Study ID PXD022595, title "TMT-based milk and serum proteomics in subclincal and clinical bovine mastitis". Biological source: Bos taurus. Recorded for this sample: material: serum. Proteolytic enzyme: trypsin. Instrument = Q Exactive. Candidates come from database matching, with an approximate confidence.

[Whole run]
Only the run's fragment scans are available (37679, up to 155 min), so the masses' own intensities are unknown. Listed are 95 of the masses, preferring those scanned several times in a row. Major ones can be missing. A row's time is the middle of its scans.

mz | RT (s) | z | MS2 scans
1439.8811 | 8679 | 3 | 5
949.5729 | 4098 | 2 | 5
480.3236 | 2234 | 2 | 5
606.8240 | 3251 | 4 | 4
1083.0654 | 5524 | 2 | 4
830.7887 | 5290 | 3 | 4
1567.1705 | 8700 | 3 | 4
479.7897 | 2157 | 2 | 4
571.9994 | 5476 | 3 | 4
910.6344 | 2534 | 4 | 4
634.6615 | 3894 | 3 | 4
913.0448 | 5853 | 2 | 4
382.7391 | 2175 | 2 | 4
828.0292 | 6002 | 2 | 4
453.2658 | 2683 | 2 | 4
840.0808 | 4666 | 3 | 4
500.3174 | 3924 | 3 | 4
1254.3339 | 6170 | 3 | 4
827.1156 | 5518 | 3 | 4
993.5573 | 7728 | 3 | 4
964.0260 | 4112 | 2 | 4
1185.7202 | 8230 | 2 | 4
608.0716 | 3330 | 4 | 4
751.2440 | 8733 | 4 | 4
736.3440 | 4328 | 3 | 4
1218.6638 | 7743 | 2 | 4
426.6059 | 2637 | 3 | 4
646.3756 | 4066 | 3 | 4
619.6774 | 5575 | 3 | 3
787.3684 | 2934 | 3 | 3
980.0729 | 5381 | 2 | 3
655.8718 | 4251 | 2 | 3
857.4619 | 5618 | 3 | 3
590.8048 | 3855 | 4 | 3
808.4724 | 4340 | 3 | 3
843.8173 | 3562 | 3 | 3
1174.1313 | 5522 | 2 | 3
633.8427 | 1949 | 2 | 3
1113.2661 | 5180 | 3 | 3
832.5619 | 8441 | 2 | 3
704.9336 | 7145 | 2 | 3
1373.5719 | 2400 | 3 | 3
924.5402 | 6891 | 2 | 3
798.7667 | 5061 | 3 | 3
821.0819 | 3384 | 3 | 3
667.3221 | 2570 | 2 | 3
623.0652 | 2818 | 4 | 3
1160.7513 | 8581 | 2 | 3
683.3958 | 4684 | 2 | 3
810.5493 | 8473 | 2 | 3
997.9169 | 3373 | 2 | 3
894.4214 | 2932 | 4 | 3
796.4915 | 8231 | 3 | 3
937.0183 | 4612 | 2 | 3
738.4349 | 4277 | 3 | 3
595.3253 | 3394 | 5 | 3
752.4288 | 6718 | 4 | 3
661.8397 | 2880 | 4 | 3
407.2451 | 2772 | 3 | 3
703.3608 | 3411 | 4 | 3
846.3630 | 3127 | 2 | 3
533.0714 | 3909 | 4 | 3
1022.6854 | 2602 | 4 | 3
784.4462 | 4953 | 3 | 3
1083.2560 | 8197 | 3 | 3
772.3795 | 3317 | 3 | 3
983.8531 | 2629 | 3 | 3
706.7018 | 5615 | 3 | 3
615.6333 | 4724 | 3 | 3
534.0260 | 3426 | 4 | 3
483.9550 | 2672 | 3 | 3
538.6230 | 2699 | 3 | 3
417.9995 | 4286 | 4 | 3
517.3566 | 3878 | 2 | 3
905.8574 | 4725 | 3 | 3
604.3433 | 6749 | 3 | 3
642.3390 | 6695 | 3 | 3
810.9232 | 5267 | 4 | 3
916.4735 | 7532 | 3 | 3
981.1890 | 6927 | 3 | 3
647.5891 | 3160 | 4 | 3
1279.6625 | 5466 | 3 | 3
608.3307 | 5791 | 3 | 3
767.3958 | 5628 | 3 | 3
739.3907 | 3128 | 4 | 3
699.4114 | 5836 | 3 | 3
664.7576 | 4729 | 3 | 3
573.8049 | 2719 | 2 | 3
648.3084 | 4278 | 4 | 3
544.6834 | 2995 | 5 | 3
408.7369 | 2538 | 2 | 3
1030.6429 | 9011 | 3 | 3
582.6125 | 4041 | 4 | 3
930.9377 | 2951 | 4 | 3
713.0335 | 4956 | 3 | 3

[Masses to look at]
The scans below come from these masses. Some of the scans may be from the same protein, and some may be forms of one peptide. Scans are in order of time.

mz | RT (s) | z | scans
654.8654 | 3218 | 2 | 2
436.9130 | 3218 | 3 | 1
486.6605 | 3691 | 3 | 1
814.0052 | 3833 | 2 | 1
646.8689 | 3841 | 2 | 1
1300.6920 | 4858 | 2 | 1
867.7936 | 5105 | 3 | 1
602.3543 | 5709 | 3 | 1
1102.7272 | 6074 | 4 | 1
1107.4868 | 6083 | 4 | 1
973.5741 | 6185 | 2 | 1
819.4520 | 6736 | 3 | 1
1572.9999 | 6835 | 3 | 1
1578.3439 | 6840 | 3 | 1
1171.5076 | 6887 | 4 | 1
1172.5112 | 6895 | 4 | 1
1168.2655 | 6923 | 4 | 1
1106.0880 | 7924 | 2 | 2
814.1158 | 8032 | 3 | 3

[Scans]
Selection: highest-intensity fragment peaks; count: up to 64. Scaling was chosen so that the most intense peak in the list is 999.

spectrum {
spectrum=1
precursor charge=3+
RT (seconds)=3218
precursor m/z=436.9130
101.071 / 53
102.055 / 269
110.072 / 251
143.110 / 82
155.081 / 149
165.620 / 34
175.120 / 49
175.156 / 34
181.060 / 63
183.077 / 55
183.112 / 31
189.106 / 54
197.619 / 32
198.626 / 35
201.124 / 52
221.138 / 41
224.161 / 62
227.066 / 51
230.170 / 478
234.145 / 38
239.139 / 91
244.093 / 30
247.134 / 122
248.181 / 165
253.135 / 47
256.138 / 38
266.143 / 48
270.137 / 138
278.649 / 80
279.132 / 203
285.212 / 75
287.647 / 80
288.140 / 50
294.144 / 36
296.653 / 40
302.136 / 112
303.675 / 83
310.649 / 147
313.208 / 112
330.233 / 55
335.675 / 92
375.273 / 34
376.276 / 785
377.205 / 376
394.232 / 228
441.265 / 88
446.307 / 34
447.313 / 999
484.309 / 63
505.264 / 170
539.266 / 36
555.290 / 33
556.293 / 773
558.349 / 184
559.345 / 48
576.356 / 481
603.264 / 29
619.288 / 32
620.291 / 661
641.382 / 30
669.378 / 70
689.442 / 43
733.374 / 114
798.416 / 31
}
Rank 1: (+229.16)-M(+15.99)QDLEAK(+229.16) (confidence 99%)
Protein: Serpin A3-3 (SERPINA3-3, Q3ZEJ6) (or a close relative)
Fragment matches:
ion	m/z
immonium Q	101.07
immonium E	102.06
y2²⁺	224.16
tag ion	230.17
internal QD	244.09
y1	376.28
b1	377.21
b2-CH4SO	441.27
y2	447.31
b2	505.26
b3-CH4SO	556.29
y3-H2O	558.35
y3	576.36
b3-NH3	603.26
b3	620.29
b4-CH4SO	669.38
y4	689.44
b4	733.37
b5-CH4SO	798.42

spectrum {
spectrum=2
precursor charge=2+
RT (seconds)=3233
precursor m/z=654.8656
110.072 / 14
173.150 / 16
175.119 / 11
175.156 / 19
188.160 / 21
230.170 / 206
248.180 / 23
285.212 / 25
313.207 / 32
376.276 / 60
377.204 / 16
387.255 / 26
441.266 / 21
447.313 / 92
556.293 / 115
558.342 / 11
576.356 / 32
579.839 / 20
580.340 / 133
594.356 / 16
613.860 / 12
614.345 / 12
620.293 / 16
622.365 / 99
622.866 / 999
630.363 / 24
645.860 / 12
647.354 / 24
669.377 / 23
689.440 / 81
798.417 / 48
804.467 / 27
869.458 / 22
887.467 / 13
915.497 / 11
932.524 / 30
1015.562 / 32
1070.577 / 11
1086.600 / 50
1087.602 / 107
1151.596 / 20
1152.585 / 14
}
The same neutral mass as scan 1, in a different charge state and at about the same time. Recurring here: scan 1's b1, b3, y1, y2, y3 and y4.
Rank 1: (+229.16)-M(+15.99)QDLEAK(+229.16) (confidence 90%)
Protein: Serpin A3-3 (SERPINA3-3, Q3ZEJ6) (or a close relative)
Fragment matches:
ion	m/z
tag ion	230.17
y1	376.28
b1	377.20
b2-CH4SO	441.27
y2	447.31
b3-CH4SO	556.29
y3-H2O	558.34
y3	576.36
b3	620.29
precursor-CH4SO²⁺	622.87
precursor-H2O²⁺	645.86
b4-CH4SO	669.38
y4	689.44
b5-CH4SO	798.42
y5	804.47
b6-CH4SO	869.46
y6-NH3	915.50
y6	932.52

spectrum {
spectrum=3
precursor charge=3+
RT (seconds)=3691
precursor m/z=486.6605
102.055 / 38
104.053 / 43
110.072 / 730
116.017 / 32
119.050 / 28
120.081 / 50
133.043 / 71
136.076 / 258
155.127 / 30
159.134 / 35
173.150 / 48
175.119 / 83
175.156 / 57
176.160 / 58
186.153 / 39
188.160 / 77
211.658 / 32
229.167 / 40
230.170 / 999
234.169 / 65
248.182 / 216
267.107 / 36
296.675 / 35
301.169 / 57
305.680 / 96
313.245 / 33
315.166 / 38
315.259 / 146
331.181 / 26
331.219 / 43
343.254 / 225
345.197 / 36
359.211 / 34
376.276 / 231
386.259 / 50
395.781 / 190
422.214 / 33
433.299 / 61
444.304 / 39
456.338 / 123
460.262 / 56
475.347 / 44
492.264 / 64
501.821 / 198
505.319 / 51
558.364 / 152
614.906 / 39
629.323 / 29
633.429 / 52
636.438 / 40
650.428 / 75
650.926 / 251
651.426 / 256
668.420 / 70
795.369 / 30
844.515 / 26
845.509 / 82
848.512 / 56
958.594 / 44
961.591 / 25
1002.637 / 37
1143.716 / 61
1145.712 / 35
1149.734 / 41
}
Rank 1: (+229.16)-ILPDK(+229.16)GK(+229.16) (confidence 98%)
Protein: Serpin A3-3 (SERPINA3-3, Q3ZEJ6) (or a close relative)
Fragment matches:
ion	m/z
tag ion	230.17
a1	315.26
b1	343.25
y1	376.28
y3²⁺	395.78
y2	433.30
b2	456.34
y5²⁺	501.82
y6²⁺	558.36
b4	668.42
y5	1002.64

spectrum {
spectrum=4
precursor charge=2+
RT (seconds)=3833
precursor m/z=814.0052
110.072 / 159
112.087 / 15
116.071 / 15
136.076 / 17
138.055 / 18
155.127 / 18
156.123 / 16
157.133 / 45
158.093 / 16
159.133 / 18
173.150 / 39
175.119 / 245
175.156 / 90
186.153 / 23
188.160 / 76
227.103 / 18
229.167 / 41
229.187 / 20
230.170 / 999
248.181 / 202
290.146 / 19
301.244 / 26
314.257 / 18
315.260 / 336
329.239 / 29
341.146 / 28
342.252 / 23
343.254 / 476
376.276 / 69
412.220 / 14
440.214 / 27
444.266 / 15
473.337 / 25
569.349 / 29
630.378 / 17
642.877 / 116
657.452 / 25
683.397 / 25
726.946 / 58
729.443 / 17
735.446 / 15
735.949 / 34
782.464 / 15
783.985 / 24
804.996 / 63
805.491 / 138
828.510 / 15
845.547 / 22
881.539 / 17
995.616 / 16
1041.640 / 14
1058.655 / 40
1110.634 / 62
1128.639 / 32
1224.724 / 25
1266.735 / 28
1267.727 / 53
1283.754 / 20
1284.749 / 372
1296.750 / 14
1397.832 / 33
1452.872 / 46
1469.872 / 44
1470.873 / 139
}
Rank 1: (+229.16)-LPENVVVK(+229.16)DR (confidence 99%)
Protein: Serpin A3-3 (SERPINA3-3, Q3ZEJ6) (or a close relative)
Fragment matches:
ion	m/z
immonium R-NH3	112.09
y1-NH3	158.09
y1	175.12
internal PE	227.10
tag ion	230.17
y2	290.15
a1	315.26
internal PEN	341.15
b1	343.25
internal PENV	440.21
b3	569.35
y3-NH3	630.38
y9²⁺	642.88
b4	683.40
b9²⁺	726.95
y4-NH3	729.44
b5	782.46
precursor-H2O²⁺	805.00
precursor-NH3²⁺	805.49
y5-NH3	828.51
y5	845.55
b6	881.54
y7	1058.66
y9-H2O	1266.74
y9-NH3	1267.73
y9	1284.75
b9	1452.87

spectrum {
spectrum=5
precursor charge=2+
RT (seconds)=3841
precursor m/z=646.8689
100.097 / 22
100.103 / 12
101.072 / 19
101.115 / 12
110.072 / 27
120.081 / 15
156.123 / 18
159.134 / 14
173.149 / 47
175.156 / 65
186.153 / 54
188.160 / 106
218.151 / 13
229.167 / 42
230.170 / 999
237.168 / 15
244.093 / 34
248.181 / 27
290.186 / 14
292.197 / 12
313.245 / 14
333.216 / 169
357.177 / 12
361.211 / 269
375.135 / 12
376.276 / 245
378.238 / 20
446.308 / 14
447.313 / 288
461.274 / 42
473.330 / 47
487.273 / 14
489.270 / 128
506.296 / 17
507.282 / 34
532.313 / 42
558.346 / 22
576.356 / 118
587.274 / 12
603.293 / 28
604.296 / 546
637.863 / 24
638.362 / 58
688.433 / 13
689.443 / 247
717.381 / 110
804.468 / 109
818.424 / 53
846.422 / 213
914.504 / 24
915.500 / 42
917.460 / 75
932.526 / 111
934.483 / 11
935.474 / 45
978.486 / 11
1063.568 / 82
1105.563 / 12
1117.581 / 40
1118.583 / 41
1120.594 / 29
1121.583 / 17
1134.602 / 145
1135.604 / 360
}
Against scan 2, the neutral mass is about 15.99 Da lighter. Recurring here: scan 2's y1, y2, y3, y4, y5 and y6. Moved by the same mass: scan 2's b1 to 361.21, b3 to 604.30.
Rank 1: (+229.16)-MQDLEAK(+229.16) (confidence 99%)
Protein: Serpin A3-3 (SERPINA3-3, Q3ZEJ6) (or a close relative)
Fragment matches:
ion	m/z
immonium Q	101.07
tag ion	230.17
internal QD	244.09
a1	333.22
internal QDL	357.18
b1	361.21
y1	376.28
y2	447.31
a2	461.27
b2	489.27
y3-H2O	558.35
y3	576.36
b3-NH3	587.27
b3	604.30
precursor-H2O²⁺	637.86
y4	689.44
b4	717.38
y5	804.47
a5	818.42
b5	846.42
y6-NH3	915.50
b6	917.46
y6	932.53

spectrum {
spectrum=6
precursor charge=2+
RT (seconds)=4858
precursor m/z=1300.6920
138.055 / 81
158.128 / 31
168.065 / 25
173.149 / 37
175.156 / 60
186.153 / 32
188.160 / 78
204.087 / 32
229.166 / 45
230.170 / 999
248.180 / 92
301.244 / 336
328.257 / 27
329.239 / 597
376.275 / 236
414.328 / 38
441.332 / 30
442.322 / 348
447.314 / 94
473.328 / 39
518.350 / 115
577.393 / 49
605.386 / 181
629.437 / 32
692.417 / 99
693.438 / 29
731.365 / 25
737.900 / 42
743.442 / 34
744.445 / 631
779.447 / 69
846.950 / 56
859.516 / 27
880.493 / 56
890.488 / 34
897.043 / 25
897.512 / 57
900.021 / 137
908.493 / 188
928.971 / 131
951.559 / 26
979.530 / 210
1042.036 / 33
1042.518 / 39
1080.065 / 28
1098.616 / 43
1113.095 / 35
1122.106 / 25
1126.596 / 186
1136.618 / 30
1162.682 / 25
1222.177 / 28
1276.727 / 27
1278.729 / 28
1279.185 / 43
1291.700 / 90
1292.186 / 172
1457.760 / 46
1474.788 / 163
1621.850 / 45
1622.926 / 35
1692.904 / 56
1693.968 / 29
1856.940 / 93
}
Rank 1: (+229.16)-VLYSSEAFPTNFRDPEAAK(+229.16) (confidence 99%)
Protein: Serpin A3-3 (SERPINA3-3, Q3ZEJ6) (or a close relative)
Fragment matches:
ion	m/z
tag ion	230.17
a1	301.24
b1	329.24
y1	376.28
a2	414.33
b2	442.32
y2	447.31
y3	518.35
a3	577.39
b3	605.39
b4	692.42
y11²⁺	737.90
y5	744.45
b5	779.45
y13²⁺	846.95
a6	880.49
b6-H2O	890.49
b6	908.49
b14²⁺	928.97
b7	979.53
b8	1126.60
precursor-NH3²⁺	1292.19
y11-NH3	1457.76
y11	1474.79
y12	1621.85
y13	1692.90
b14	1856.94

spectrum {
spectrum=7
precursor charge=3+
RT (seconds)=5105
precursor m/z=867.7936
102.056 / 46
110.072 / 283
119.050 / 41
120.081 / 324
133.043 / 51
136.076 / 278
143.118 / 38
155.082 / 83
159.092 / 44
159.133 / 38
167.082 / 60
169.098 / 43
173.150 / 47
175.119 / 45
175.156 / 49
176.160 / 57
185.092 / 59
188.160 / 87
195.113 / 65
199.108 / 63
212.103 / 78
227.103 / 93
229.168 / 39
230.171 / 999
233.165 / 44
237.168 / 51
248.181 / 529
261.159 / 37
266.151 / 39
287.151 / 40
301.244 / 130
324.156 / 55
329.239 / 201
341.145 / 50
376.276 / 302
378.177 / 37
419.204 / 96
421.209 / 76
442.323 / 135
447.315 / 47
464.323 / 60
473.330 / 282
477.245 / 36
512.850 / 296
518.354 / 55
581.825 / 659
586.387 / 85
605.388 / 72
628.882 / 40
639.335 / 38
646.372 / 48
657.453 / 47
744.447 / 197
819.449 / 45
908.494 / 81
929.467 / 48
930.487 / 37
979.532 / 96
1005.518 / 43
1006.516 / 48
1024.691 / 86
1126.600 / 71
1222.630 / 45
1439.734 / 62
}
Relative to scan 6, this peptide measures about 0.99 Da heavier. Recurring here: scan 6's b3, b6, b7, b8, y1, y2, y3 and y5. Shifted by that mass, divided by the ion's charge: that scan's b14²⁺ to 929.47.
Rank 1: (+229.16)-VLYSSEAFPTN(+0.98)FRDPEAAK(+229.16) (confidence 99%)
Protein: Serpin A3-3 (SERPINA3-3, Q3ZEJ6) (or a close relative)
Fragment matches:
ion	m/z
immonium E	102.06
immonium F	120.08
immonium Y	136.08
tag ion	230.17
a1	301.24
b1	329.24
y1	376.28
internal N(+0.98)FR	419.20
b2	442.32
y2	447.32
y3	518.35
y8²⁺	581.83
b3	605.39
y9²⁺	639.34
y5	744.45
b6	908.49
b14²⁺	929.47
b7	979.53
b8	1126.60
b11	1439.73

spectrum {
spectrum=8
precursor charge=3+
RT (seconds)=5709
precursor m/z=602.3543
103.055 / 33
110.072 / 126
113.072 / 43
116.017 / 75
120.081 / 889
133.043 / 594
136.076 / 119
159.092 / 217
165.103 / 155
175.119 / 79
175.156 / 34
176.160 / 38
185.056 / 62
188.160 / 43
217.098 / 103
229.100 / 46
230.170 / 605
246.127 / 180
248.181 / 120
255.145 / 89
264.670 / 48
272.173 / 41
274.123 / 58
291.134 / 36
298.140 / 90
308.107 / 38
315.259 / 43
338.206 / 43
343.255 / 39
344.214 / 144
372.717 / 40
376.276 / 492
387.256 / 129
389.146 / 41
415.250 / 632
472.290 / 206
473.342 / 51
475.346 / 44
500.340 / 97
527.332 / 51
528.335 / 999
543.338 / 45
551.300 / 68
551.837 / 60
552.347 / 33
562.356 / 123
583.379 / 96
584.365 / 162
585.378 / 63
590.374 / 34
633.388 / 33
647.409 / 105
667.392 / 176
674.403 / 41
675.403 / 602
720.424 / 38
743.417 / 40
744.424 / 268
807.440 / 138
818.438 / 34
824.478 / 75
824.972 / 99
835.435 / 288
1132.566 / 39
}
Rank 1: (+229.16)-IEELFK(+229.16)DLSPR (confidence 90%)
Protein: Serpin A3-3 (SERPINA3-3, Q3ZEJ6) (or a close relative)
Fragment matches:
ion	m/z
immonium F	120.08
y1	175.12
tag ion	230.17
y2-NH3	255.15
y2	272.17
a1	315.26
b1	343.26
b7²⁺	667.39

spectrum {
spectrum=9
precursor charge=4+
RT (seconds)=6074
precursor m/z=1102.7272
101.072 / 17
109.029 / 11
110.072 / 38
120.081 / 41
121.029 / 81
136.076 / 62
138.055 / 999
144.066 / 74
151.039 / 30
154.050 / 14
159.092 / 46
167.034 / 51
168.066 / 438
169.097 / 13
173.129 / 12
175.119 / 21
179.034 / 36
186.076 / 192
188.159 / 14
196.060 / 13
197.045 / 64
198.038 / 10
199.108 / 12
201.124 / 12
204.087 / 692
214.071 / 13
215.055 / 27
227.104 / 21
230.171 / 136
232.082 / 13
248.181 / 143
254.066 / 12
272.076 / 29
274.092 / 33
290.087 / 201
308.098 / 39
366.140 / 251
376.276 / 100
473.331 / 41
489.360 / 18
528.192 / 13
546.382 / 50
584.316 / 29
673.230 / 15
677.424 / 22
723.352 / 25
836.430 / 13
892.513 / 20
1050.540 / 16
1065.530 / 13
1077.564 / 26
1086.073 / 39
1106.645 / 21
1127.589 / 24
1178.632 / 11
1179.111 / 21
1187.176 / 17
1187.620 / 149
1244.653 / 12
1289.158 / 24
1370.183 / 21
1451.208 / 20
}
Rank 1: (+229.16)-SNYELN(+2236.76)DTLSQMGIK(+229.16) (confidence 90%)
Protein: Serpin A3-3 (SERPINA3-3, Q3ZEJ6) (or a close relative)
Fragment matches:
ion	m/z
immonium Q	101.07
immonium Y	136.08
HexNAc fragment	138.06
HexNAc fragment	144.07
HexNAc-2H2O	168.07
internal LS-CO	173.13
HexNAc-H2O	186.08
internal LS	201.12
HexNAc	204.09
tag ion	230.17
NeuGc-H2O	290.09
NeuGc	308.10
HexHexNAc	366.14
y1	376.28
y2	489.36
Hex2HexNAc	528.19
y3	546.38
y4	677.42
b4	723.35
b5	836.43
y6	892.51
Y0²⁺	1086.07
y8	1106.65
Y1²⁺	1187.62
Y2²⁺	1289.16
Y3²⁺	1370.18
Y4²⁺	1451.21

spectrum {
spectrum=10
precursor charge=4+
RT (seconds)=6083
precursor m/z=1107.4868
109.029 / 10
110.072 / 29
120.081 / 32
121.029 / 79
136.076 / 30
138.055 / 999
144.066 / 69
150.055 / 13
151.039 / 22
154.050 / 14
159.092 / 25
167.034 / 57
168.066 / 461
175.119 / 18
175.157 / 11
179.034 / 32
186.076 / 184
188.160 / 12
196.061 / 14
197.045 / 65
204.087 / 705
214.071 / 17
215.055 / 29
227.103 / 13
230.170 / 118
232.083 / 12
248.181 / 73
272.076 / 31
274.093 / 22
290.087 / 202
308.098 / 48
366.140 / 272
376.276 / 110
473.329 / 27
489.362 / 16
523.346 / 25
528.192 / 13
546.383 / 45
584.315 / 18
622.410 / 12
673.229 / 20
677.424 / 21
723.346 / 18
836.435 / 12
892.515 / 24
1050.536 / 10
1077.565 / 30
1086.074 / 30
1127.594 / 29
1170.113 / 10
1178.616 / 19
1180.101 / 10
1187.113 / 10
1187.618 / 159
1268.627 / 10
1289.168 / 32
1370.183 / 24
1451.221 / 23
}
Rank 1: (+229.16)-SNYELN(+2253.78)DTLSQMGIK(+229.16) as its M+2 isotope (confidence 90%)
Protein: Serpin A3-3 (SERPINA3-3, Q3ZEJ6) (or a close relative)
Fragment matches:
ion	m/z
immonium Y	136.08
HexNAc fragment	138.06
HexNAc fragment	144.07
HexNAc-2H2O	168.07
HexNAc-H2O	186.08
HexNAc	204.09
tag ion	230.17
NeuGc-H2O	290.09
NeuGc	308.10
HexHexNAc	366.14
y1	376.28
y2	489.36
Hex2HexNAc	528.19
y3	546.38
y4	677.42
b4	723.35
b5	836.44
y6	892.52
Y0²⁺	1086.07
Y1²⁺	1187.62
Y2²⁺	1289.17
Y3²⁺	1370.18
Y4²⁺	1451.22

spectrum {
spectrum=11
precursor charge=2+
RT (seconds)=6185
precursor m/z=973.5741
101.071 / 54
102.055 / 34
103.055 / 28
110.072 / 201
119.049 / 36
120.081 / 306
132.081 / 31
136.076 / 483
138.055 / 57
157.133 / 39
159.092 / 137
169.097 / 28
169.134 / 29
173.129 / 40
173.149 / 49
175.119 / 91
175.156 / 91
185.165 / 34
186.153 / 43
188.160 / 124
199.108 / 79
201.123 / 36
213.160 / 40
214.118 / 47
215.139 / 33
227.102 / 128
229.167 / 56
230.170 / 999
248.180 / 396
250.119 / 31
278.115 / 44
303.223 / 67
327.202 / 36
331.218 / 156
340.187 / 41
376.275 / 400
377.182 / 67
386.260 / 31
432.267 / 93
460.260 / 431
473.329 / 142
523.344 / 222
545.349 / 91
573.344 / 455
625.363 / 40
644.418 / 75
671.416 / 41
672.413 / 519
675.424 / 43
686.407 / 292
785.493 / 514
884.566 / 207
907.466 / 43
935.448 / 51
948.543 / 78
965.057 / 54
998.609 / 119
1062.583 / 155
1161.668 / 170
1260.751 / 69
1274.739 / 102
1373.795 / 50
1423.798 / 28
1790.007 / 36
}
Rank 1: (+229.16)-TELVLVNYVYFK(+229.16) (confidence 99%)
Protein: Serpin A3-3 (SERPINA3-3, Q3ZEJ6) (or a close relative)
Fragment matches:
ion	m/z
immonium E	102.06
immonium F	120.08
immonium Y	136.08
internal LV-CO	185.17
internal LV	213.16
internal VN	214.12
tag ion	230.17
internal NY-CO	250.12
internal NY	278.12
a1	303.22
internal LVN	327.20
b1	331.22
y1	376.28
internal VNY	377.18
a2	432.27
b2	460.26
y2	523.34
a3	545.35
b3	573.34
a4	644.42
b4	672.41
y3	686.41
b5	785.49
b6	884.57
y5	948.54
precursor-NH3²⁺	965.06
b7	998.61
y6	1062.58
b8	1161.67
b9	1260.75
y8	1274.74
y9	1373.80
b10	1423.80

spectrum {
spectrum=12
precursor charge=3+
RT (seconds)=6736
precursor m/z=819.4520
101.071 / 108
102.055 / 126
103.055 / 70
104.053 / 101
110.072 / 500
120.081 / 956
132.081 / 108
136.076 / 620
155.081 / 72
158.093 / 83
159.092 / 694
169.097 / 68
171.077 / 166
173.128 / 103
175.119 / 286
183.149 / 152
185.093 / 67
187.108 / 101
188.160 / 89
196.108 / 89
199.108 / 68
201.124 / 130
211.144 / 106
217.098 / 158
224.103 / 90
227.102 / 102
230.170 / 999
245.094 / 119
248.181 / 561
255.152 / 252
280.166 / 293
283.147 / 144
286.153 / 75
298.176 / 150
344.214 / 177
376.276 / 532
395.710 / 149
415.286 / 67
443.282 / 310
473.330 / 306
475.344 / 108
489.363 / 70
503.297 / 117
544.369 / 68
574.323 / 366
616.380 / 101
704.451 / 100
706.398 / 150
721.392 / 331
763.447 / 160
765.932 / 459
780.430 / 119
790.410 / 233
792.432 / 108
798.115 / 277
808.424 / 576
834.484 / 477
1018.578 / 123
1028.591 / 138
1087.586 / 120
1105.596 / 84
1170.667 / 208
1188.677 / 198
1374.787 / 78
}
Rank 1: (+229.16)-NVMFSPLSVSM(+15.99)ALAFLSLGAR (confidence 90%)
Protein: Serpin A3-3 (SERPINA3-3, Q3ZEJ6) (or a close relative)
Fragment matches:
ion	m/z
immonium M	104.05
immonium F	120.08
y1-NH3	158.09
y1	175.12
tag ion	230.17
internal SPL-H2O	280.17
y3-NH3	286.15
internal SPL	298.18
b1	344.21
a2	415.29
b2	443.28
y5	503.30
b3	574.32
y6	616.38
b4	721.39
y7	763.45
a5	780.43
b5-H2O	790.41
precursor-CH4SO³⁺	798.12
b5	808.42
y8	834.48
b8-H2O	1087.59
b8	1105.60
y12-CH4SO	1188.68

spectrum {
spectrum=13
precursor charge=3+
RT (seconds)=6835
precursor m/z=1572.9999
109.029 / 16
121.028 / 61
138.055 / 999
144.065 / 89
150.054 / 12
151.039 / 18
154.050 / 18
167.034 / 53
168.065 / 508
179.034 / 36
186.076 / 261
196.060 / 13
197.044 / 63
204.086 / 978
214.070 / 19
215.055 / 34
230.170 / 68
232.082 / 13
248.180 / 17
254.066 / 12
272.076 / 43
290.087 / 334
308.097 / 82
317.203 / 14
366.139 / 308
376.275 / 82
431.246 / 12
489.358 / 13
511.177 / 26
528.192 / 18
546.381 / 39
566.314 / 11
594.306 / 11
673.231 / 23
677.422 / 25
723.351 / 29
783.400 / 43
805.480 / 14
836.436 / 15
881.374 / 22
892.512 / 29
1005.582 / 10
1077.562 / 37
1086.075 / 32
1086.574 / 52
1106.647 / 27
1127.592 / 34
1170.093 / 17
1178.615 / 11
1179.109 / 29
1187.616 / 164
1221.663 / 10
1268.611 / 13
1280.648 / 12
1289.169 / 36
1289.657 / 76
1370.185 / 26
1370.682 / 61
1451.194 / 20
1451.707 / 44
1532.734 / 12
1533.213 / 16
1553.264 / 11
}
Rank 1: (+229.16)-SNYELN(+2543.85)DTLSQMGIK(+229.16) as its M+2 isotope (confidence 90%)
Protein: Serpin A3-3 (SERPINA3-3, Q3ZEJ6) (or a close relative)
Fragment matches:
ion	m/z
HexNAc fragment	138.06
HexNAc fragment	144.07
HexNAc-2H2O	168.07
HexNAc-H2O	186.08
HexNAc	204.09
tag ion	230.17
NeuGc-H2O	290.09
NeuGc	308.10
b1	317.20
HexHexNAc	366.14
y1	376.28
b2	431.25
y2	489.36
Hex2HexNAc	528.19
y3	546.38
a3	566.31
b3	594.31
y4	677.42
b4	723.35
y5	805.48
b5	836.44
y6	892.51
Y0²⁺	1086.08
Y0²⁺+i	1086.57
y8	1106.65
Y1²⁺	1187.62
y9	1221.66
Y3²⁺	1370.19
Y3²⁺+i	1370.68
Y4²⁺	1451.19
Y4²⁺+i	1451.71

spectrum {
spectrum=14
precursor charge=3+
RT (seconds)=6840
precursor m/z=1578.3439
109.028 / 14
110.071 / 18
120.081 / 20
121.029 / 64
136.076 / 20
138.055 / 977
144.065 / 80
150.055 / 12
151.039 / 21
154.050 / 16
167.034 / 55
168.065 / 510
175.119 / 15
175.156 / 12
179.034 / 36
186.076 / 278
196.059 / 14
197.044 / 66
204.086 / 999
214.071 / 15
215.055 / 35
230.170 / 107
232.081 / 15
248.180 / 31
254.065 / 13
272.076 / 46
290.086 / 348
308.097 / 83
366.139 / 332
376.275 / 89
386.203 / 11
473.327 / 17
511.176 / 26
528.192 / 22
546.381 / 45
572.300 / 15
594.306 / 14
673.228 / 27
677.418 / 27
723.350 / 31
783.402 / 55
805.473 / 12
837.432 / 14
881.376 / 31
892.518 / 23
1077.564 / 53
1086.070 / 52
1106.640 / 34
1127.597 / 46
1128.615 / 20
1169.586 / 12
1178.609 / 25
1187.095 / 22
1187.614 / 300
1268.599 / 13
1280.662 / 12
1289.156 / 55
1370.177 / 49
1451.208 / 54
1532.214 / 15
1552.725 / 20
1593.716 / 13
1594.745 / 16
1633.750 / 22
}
Rank 1: (+229.16)-SNYELN(+2560.87)DTLSQMGIK(+229.16) as its M+1 isotope (confidence 90%)
Protein: Serpin A3-3 (SERPINA3-3, Q3ZEJ6) (or a close relative)
Fragment matches:
ion	m/z
immonium Y	136.08
HexNAc fragment	138.06
HexNAc fragment	144.07
HexNAc-2H2O	168.07
HexNAc-H2O	186.08
HexNAc	204.09
tag ion	230.17
NeuGc-H2O	290.09
NeuGc	308.10
HexHexNAc	366.14
y1	376.28
Hex2HexNAc	528.19
y3	546.38
b3	594.31
y4	677.42
b4	723.35
y5	805.47
y6	892.52
Y0²⁺	1086.07
y8	1106.64
Y1²⁺	1187.61
Y2²⁺	1289.16
Y3²⁺	1370.18
Y4²⁺	1451.21
Y5²⁺	1532.21

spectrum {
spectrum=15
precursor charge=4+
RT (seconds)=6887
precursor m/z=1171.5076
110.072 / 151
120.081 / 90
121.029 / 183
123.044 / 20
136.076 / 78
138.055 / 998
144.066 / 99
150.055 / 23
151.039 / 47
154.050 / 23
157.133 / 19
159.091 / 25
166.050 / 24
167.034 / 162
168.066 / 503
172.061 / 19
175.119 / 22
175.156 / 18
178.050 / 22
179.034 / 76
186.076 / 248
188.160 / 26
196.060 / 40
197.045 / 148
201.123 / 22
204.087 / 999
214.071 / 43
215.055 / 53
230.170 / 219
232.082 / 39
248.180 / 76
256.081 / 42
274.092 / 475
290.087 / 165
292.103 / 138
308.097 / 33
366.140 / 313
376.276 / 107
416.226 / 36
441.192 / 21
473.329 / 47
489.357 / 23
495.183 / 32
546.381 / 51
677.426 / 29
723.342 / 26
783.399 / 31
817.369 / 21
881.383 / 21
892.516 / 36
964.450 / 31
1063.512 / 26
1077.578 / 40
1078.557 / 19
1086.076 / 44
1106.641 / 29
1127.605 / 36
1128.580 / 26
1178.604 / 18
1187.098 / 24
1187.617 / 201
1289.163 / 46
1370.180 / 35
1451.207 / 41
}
Rank 1: (+229.16)-SNYELN(+2511.86)DTLSQMGIK(+229.16) (confidence 90%)
Protein: Serpin A3-3 (SERPINA3-3, Q3ZEJ6) (or a close relative)
Fragment matches:
ion	m/z
immonium Y	136.08
HexNAc fragment	138.06
HexNAc fragment	144.07
HexNAc-2H2O	168.07
HexNAc-H2O	186.08
internal LS	201.12
HexNAc	204.09
tag ion	230.17
NeuAc-H2O	274.09
NeuGc-H2O	290.09
NeuAc	292.10
NeuGc	308.10
HexHexNAc	366.14
y1	376.28
y2	489.36
y3	546.38
y4	677.43
b4	723.34
y6	892.52
Y0²⁺	1086.08
y8	1106.64
Y1²⁺	1187.62
Y2²⁺	1289.16
Y3²⁺	1370.18
Y4²⁺	1451.21

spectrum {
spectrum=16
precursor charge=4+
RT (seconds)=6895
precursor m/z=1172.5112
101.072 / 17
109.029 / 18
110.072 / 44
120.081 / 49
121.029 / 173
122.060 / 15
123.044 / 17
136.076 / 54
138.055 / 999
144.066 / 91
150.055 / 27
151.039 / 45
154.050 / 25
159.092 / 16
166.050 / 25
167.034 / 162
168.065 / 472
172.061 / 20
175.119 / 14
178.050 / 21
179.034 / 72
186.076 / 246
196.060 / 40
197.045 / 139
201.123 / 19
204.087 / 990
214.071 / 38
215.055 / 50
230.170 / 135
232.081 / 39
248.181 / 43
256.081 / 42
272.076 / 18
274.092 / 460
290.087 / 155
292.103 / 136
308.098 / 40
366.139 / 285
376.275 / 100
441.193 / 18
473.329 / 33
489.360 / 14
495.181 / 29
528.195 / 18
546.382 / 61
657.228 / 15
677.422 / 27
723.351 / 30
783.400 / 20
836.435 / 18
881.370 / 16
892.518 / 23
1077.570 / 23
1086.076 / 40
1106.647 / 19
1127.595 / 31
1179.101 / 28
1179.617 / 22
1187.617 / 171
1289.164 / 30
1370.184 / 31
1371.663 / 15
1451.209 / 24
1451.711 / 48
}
Rank 1: (+229.16)-SNYELNDTLSQMGIK(+229.16) with an N-glycan of about 2515 Da, composition not settled, taking the precursor as the M+1 isotope peak (confidence 90%)
Protein: Serpin A3-3 (SERPINA3-3, Q3ZEJ6) (or a close relative)
Fragment matches:
ion	m/z
immonium Q	101.07
immonium Y	136.08
HexNAc fragment	138.06
HexNAc fragment	144.07
HexNAc-2H2O	168.07
HexNAc-H2O	186.08
internal LS	201.12
HexNAc	204.09
tag ion	230.17
HexHexNAc	366.14
y1	376.28
y2	489.36
Hex2HexNAc	528.20
y3	546.38
y4	677.42
b4	723.35
b5	836.44
y6	892.52
Y0²⁺	1086.08
y8	1106.65
Y1²⁺	1187.62
Y2²⁺	1289.16
Y3²⁺	1370.18
Y4²⁺	1451.21
Y4²⁺+i	1451.71

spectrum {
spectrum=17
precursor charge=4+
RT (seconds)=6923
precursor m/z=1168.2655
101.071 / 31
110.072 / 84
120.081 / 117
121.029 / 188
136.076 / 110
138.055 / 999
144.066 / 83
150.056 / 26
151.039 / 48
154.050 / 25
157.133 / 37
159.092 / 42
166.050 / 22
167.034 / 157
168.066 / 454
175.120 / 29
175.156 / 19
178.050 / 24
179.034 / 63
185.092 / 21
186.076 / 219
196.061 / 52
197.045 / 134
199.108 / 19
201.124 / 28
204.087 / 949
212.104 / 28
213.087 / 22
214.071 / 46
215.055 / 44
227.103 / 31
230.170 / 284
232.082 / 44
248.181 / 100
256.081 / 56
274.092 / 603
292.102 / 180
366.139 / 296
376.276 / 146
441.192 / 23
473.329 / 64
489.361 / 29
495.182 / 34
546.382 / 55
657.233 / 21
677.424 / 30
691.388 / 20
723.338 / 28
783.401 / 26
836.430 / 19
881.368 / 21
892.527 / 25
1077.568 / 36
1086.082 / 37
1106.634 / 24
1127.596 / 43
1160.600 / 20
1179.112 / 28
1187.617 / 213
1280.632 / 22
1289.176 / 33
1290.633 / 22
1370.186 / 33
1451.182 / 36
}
Rank 1: (+229.16)-SNYELNDTLSQMGIK(+229.16) with an N-glycan of about 2499 Da, composition not settled (confidence 90%)
Protein: Serpin A3-3 (SERPINA3-3, Q3ZEJ6) (or a close relative)
Fragment matches:
ion	m/z
immonium Q	101.07
immonium Y	136.08
HexNAc fragment	138.06
HexNAc fragment	144.07
HexNAc-2H2O	168.07
HexNAc-H2O	186.08
internal LS	201.12
HexNAc	204.09
tag ion	230.17
HexHexNAc	366.14
y1	376.28
y2	489.36
y3	546.38
y4	677.42
b4	723.34
b5	836.43
y6	892.53
Y0²⁺	1086.08
y8	1106.63
Y1²⁺	1187.62
Y2²⁺	1289.18
Y3²⁺	1370.19
Y4²⁺	1451.18

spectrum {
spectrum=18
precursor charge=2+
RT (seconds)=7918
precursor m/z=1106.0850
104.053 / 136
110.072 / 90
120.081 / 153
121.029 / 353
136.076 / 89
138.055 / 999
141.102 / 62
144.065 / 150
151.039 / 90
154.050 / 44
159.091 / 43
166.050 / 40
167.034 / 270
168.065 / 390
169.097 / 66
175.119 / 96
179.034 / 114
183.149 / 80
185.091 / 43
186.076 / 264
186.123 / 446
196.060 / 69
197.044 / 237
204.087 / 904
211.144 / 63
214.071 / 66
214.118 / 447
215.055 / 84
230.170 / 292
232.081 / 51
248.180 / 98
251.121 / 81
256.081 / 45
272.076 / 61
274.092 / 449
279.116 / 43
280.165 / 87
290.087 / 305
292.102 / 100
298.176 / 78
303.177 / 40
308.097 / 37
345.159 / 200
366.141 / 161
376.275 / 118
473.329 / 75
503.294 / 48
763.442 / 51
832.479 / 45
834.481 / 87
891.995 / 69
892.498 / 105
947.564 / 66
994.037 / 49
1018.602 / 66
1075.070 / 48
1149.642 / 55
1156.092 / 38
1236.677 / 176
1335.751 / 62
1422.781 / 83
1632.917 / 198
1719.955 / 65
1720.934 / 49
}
Relative to scan 12, the neutral mass is about 245.18 Da lighter. Recurring here: scan 12's y1, y5, y7 and y8.
Rank 1: NVMFSPLSVSMALAFLSLGAR (confidence 99%)
Protein: Serpin A3-3 (SERPINA3-3, Q3ZEJ6) (or a close relative)
Fragment matches:
ion	m/z
immonium M	104.05
immonium F	120.08
y1	175.12
a2	186.12
b2	214.12
internal SPL-H2O	280.17
internal SPL	298.18
y3	303.18
b3	345.16
y5	503.29
y7	763.44
y8	834.48
y9	947.56
y10	1018.60
y11	1149.64
y12	1236.68
y13	1335.75
y14	1422.78
y16	1632.92
y17	1719.96

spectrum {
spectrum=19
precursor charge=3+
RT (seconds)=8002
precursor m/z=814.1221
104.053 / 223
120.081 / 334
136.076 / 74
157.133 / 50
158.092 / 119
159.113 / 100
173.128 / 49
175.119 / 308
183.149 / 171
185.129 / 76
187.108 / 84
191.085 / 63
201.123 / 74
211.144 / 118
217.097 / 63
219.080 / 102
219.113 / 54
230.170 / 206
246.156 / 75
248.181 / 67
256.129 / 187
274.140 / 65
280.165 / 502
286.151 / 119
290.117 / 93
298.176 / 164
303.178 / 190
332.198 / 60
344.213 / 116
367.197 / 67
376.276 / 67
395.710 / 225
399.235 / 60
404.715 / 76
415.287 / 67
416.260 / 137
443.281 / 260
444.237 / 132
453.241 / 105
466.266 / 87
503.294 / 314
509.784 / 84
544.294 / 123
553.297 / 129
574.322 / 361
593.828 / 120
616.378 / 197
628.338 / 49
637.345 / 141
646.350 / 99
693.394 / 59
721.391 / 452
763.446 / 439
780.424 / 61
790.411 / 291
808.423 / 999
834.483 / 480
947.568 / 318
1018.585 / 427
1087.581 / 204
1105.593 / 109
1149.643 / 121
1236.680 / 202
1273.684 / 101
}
Relative to scan 18, the neutral mass is about 229.19 Da heavier. Shared peaks include that scan's y1, y3, y5, y7, y8, y9, y11 and y12.
Rank 1: (+229.16)-NVMFSPLSVSMALAFLSLGAR (confidence 90%)
Protein: Serpin A3-3 (SERPINA3-3, Q3ZEJ6) (or a close relative)
Fragment matches:
ion	m/z
immonium M	104.05
immonium F	120.08
internal AL-CO	157.13
y1-NH3	158.09
internal SV-CO	159.11
internal LS-CO	173.13
y1	175.12
internal PL-CO	183.15
internal AL	185.13
internal SV	187.11
internal SM-CO	191.09
internal LS	201.12
internal PL	211.14
internal SM	219.08
internal AF	219.11
tag ion	230.17
y2	246.16
internal SVS-H2O	256.13
internal SVS	274.14
internal SPL-H2O	280.17
y3-NH3	286.15
internal SMA	290.12
internal SPL	298.18
y3	303.18
internal LAF	332.20
b1	344.21
y4-NH3	399.24
a2	415.29
y4	416.26
b2	443.28
y5	503.29
b3	574.32
y6	616.38
a4	693.39
b4	721.39
y7	763.45
a5	780.42
b5-H2O	790.41
b5	808.42
y8	834.48
y9	947.57
b8-H2O	1087.58
b8	1105.59
y11	1149.64
y12	1236.68
b10-H2O	1273.68

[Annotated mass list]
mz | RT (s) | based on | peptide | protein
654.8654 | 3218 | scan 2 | (+229.16)-M(+15.99)QDLEAK(+229.16) | SERPINA3-3 (or a close relative)
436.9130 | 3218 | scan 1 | (+229.16)-M(+15.99)QDLEAK(+229.16) | SERPINA3-3 (or a close relative)
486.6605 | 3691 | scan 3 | (+229.16)-ILPDK(+229.16)GK(+229.16) | SERPINA3-3 (or a close relative)
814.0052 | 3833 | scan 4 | (+229.16)-LPENVVVK(+229.16)DR | SERPINA3-3 (or a close relative)
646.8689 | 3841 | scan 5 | (+229.16)-MQDLEAK(+229.16) | SERPINA3-3 (or a close relative)
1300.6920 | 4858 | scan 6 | (+229.16)-VLYSSEAFPTNFRDPEAAK(+229.16) | SERPINA3-3 (or a close relative)
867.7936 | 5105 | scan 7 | (+229.16)-VLYSSEAFPTN(+0.98)FRDPEAAK(+229.16) | SERPINA3-3 (or a close relative)
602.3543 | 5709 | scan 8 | (+229.16)-IEELFK(+229.16)DLSPR | SERPINA3-3 (or a close relative)
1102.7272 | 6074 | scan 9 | (+229.16)-SNYELN(+2236.76)DTLSQMGIK(+229.16) | SERPINA3-3 (or a close relative)
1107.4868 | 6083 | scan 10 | (+229.16)-SNYELN(+2253.78)DTLSQMGIK(+229.16) as its M+2 isotope | SERPINA3-3 (or a close relative)
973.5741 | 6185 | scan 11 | (+229.16)-TELVLVNYVYFK(+229.16) | SERPINA3-3 (or a close relative)
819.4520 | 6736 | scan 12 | (+229.16)-NVMFSPLSVSM(+15.99)ALAFLSLGAR | SERPINA3-3 (or a close relative)
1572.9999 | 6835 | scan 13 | (+229.16)-SNYELN(+2543.85)DTLSQMGIK(+229.16) as its M+2 isotope | SERPINA3-3 (or a close relative)
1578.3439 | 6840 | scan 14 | (+229.16)-SNYELN(+2560.87)DTLSQMGIK(+229.16) as its M+1 isotope | SERPINA3-3 (or a close relative)
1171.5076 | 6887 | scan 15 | (+229.16)-SNYELN(+2511.86)DTLSQMGIK(+229.16) | SERPINA3-3 (or a close relative)
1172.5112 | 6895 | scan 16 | (+229.16)-SNYELNDTLSQMGIK(+229.16) carrying about 2515 Da of N-glycan of unsettled composition, taking the precursor as the M+1 isotope peak | SERPINA3-3 (or a close relative)
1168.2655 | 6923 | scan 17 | (+229.16)-SNYELNDTLSQMGIK(+229.16) with an N-glycan of about 2499 Da, composition not settled | SERPINA3-3 (or a close relative)
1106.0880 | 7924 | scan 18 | NVMFSPLSVSMALAFLSLGAR | SERPINA3-3 (or a close relative)
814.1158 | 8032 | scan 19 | (+229.16)-NVMFSPLSVSMALAFLSLGAR | SERPINA3-3 (or a close relative)

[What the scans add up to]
- Scans 1, 2, 3, 4, 5, 6, 7, 8, 9, 10, 11, 12, 13, 14, 15, 16, 17, 18 and 19: 8 peptides of Serpin A3-3 (SERPINA3-3, Q3ZEJ6). These scans cover residues 25-34, 66-86, 153-171, 186-208, 270-283 and 313-327 of its 411 residues. Each could also come from a close relative.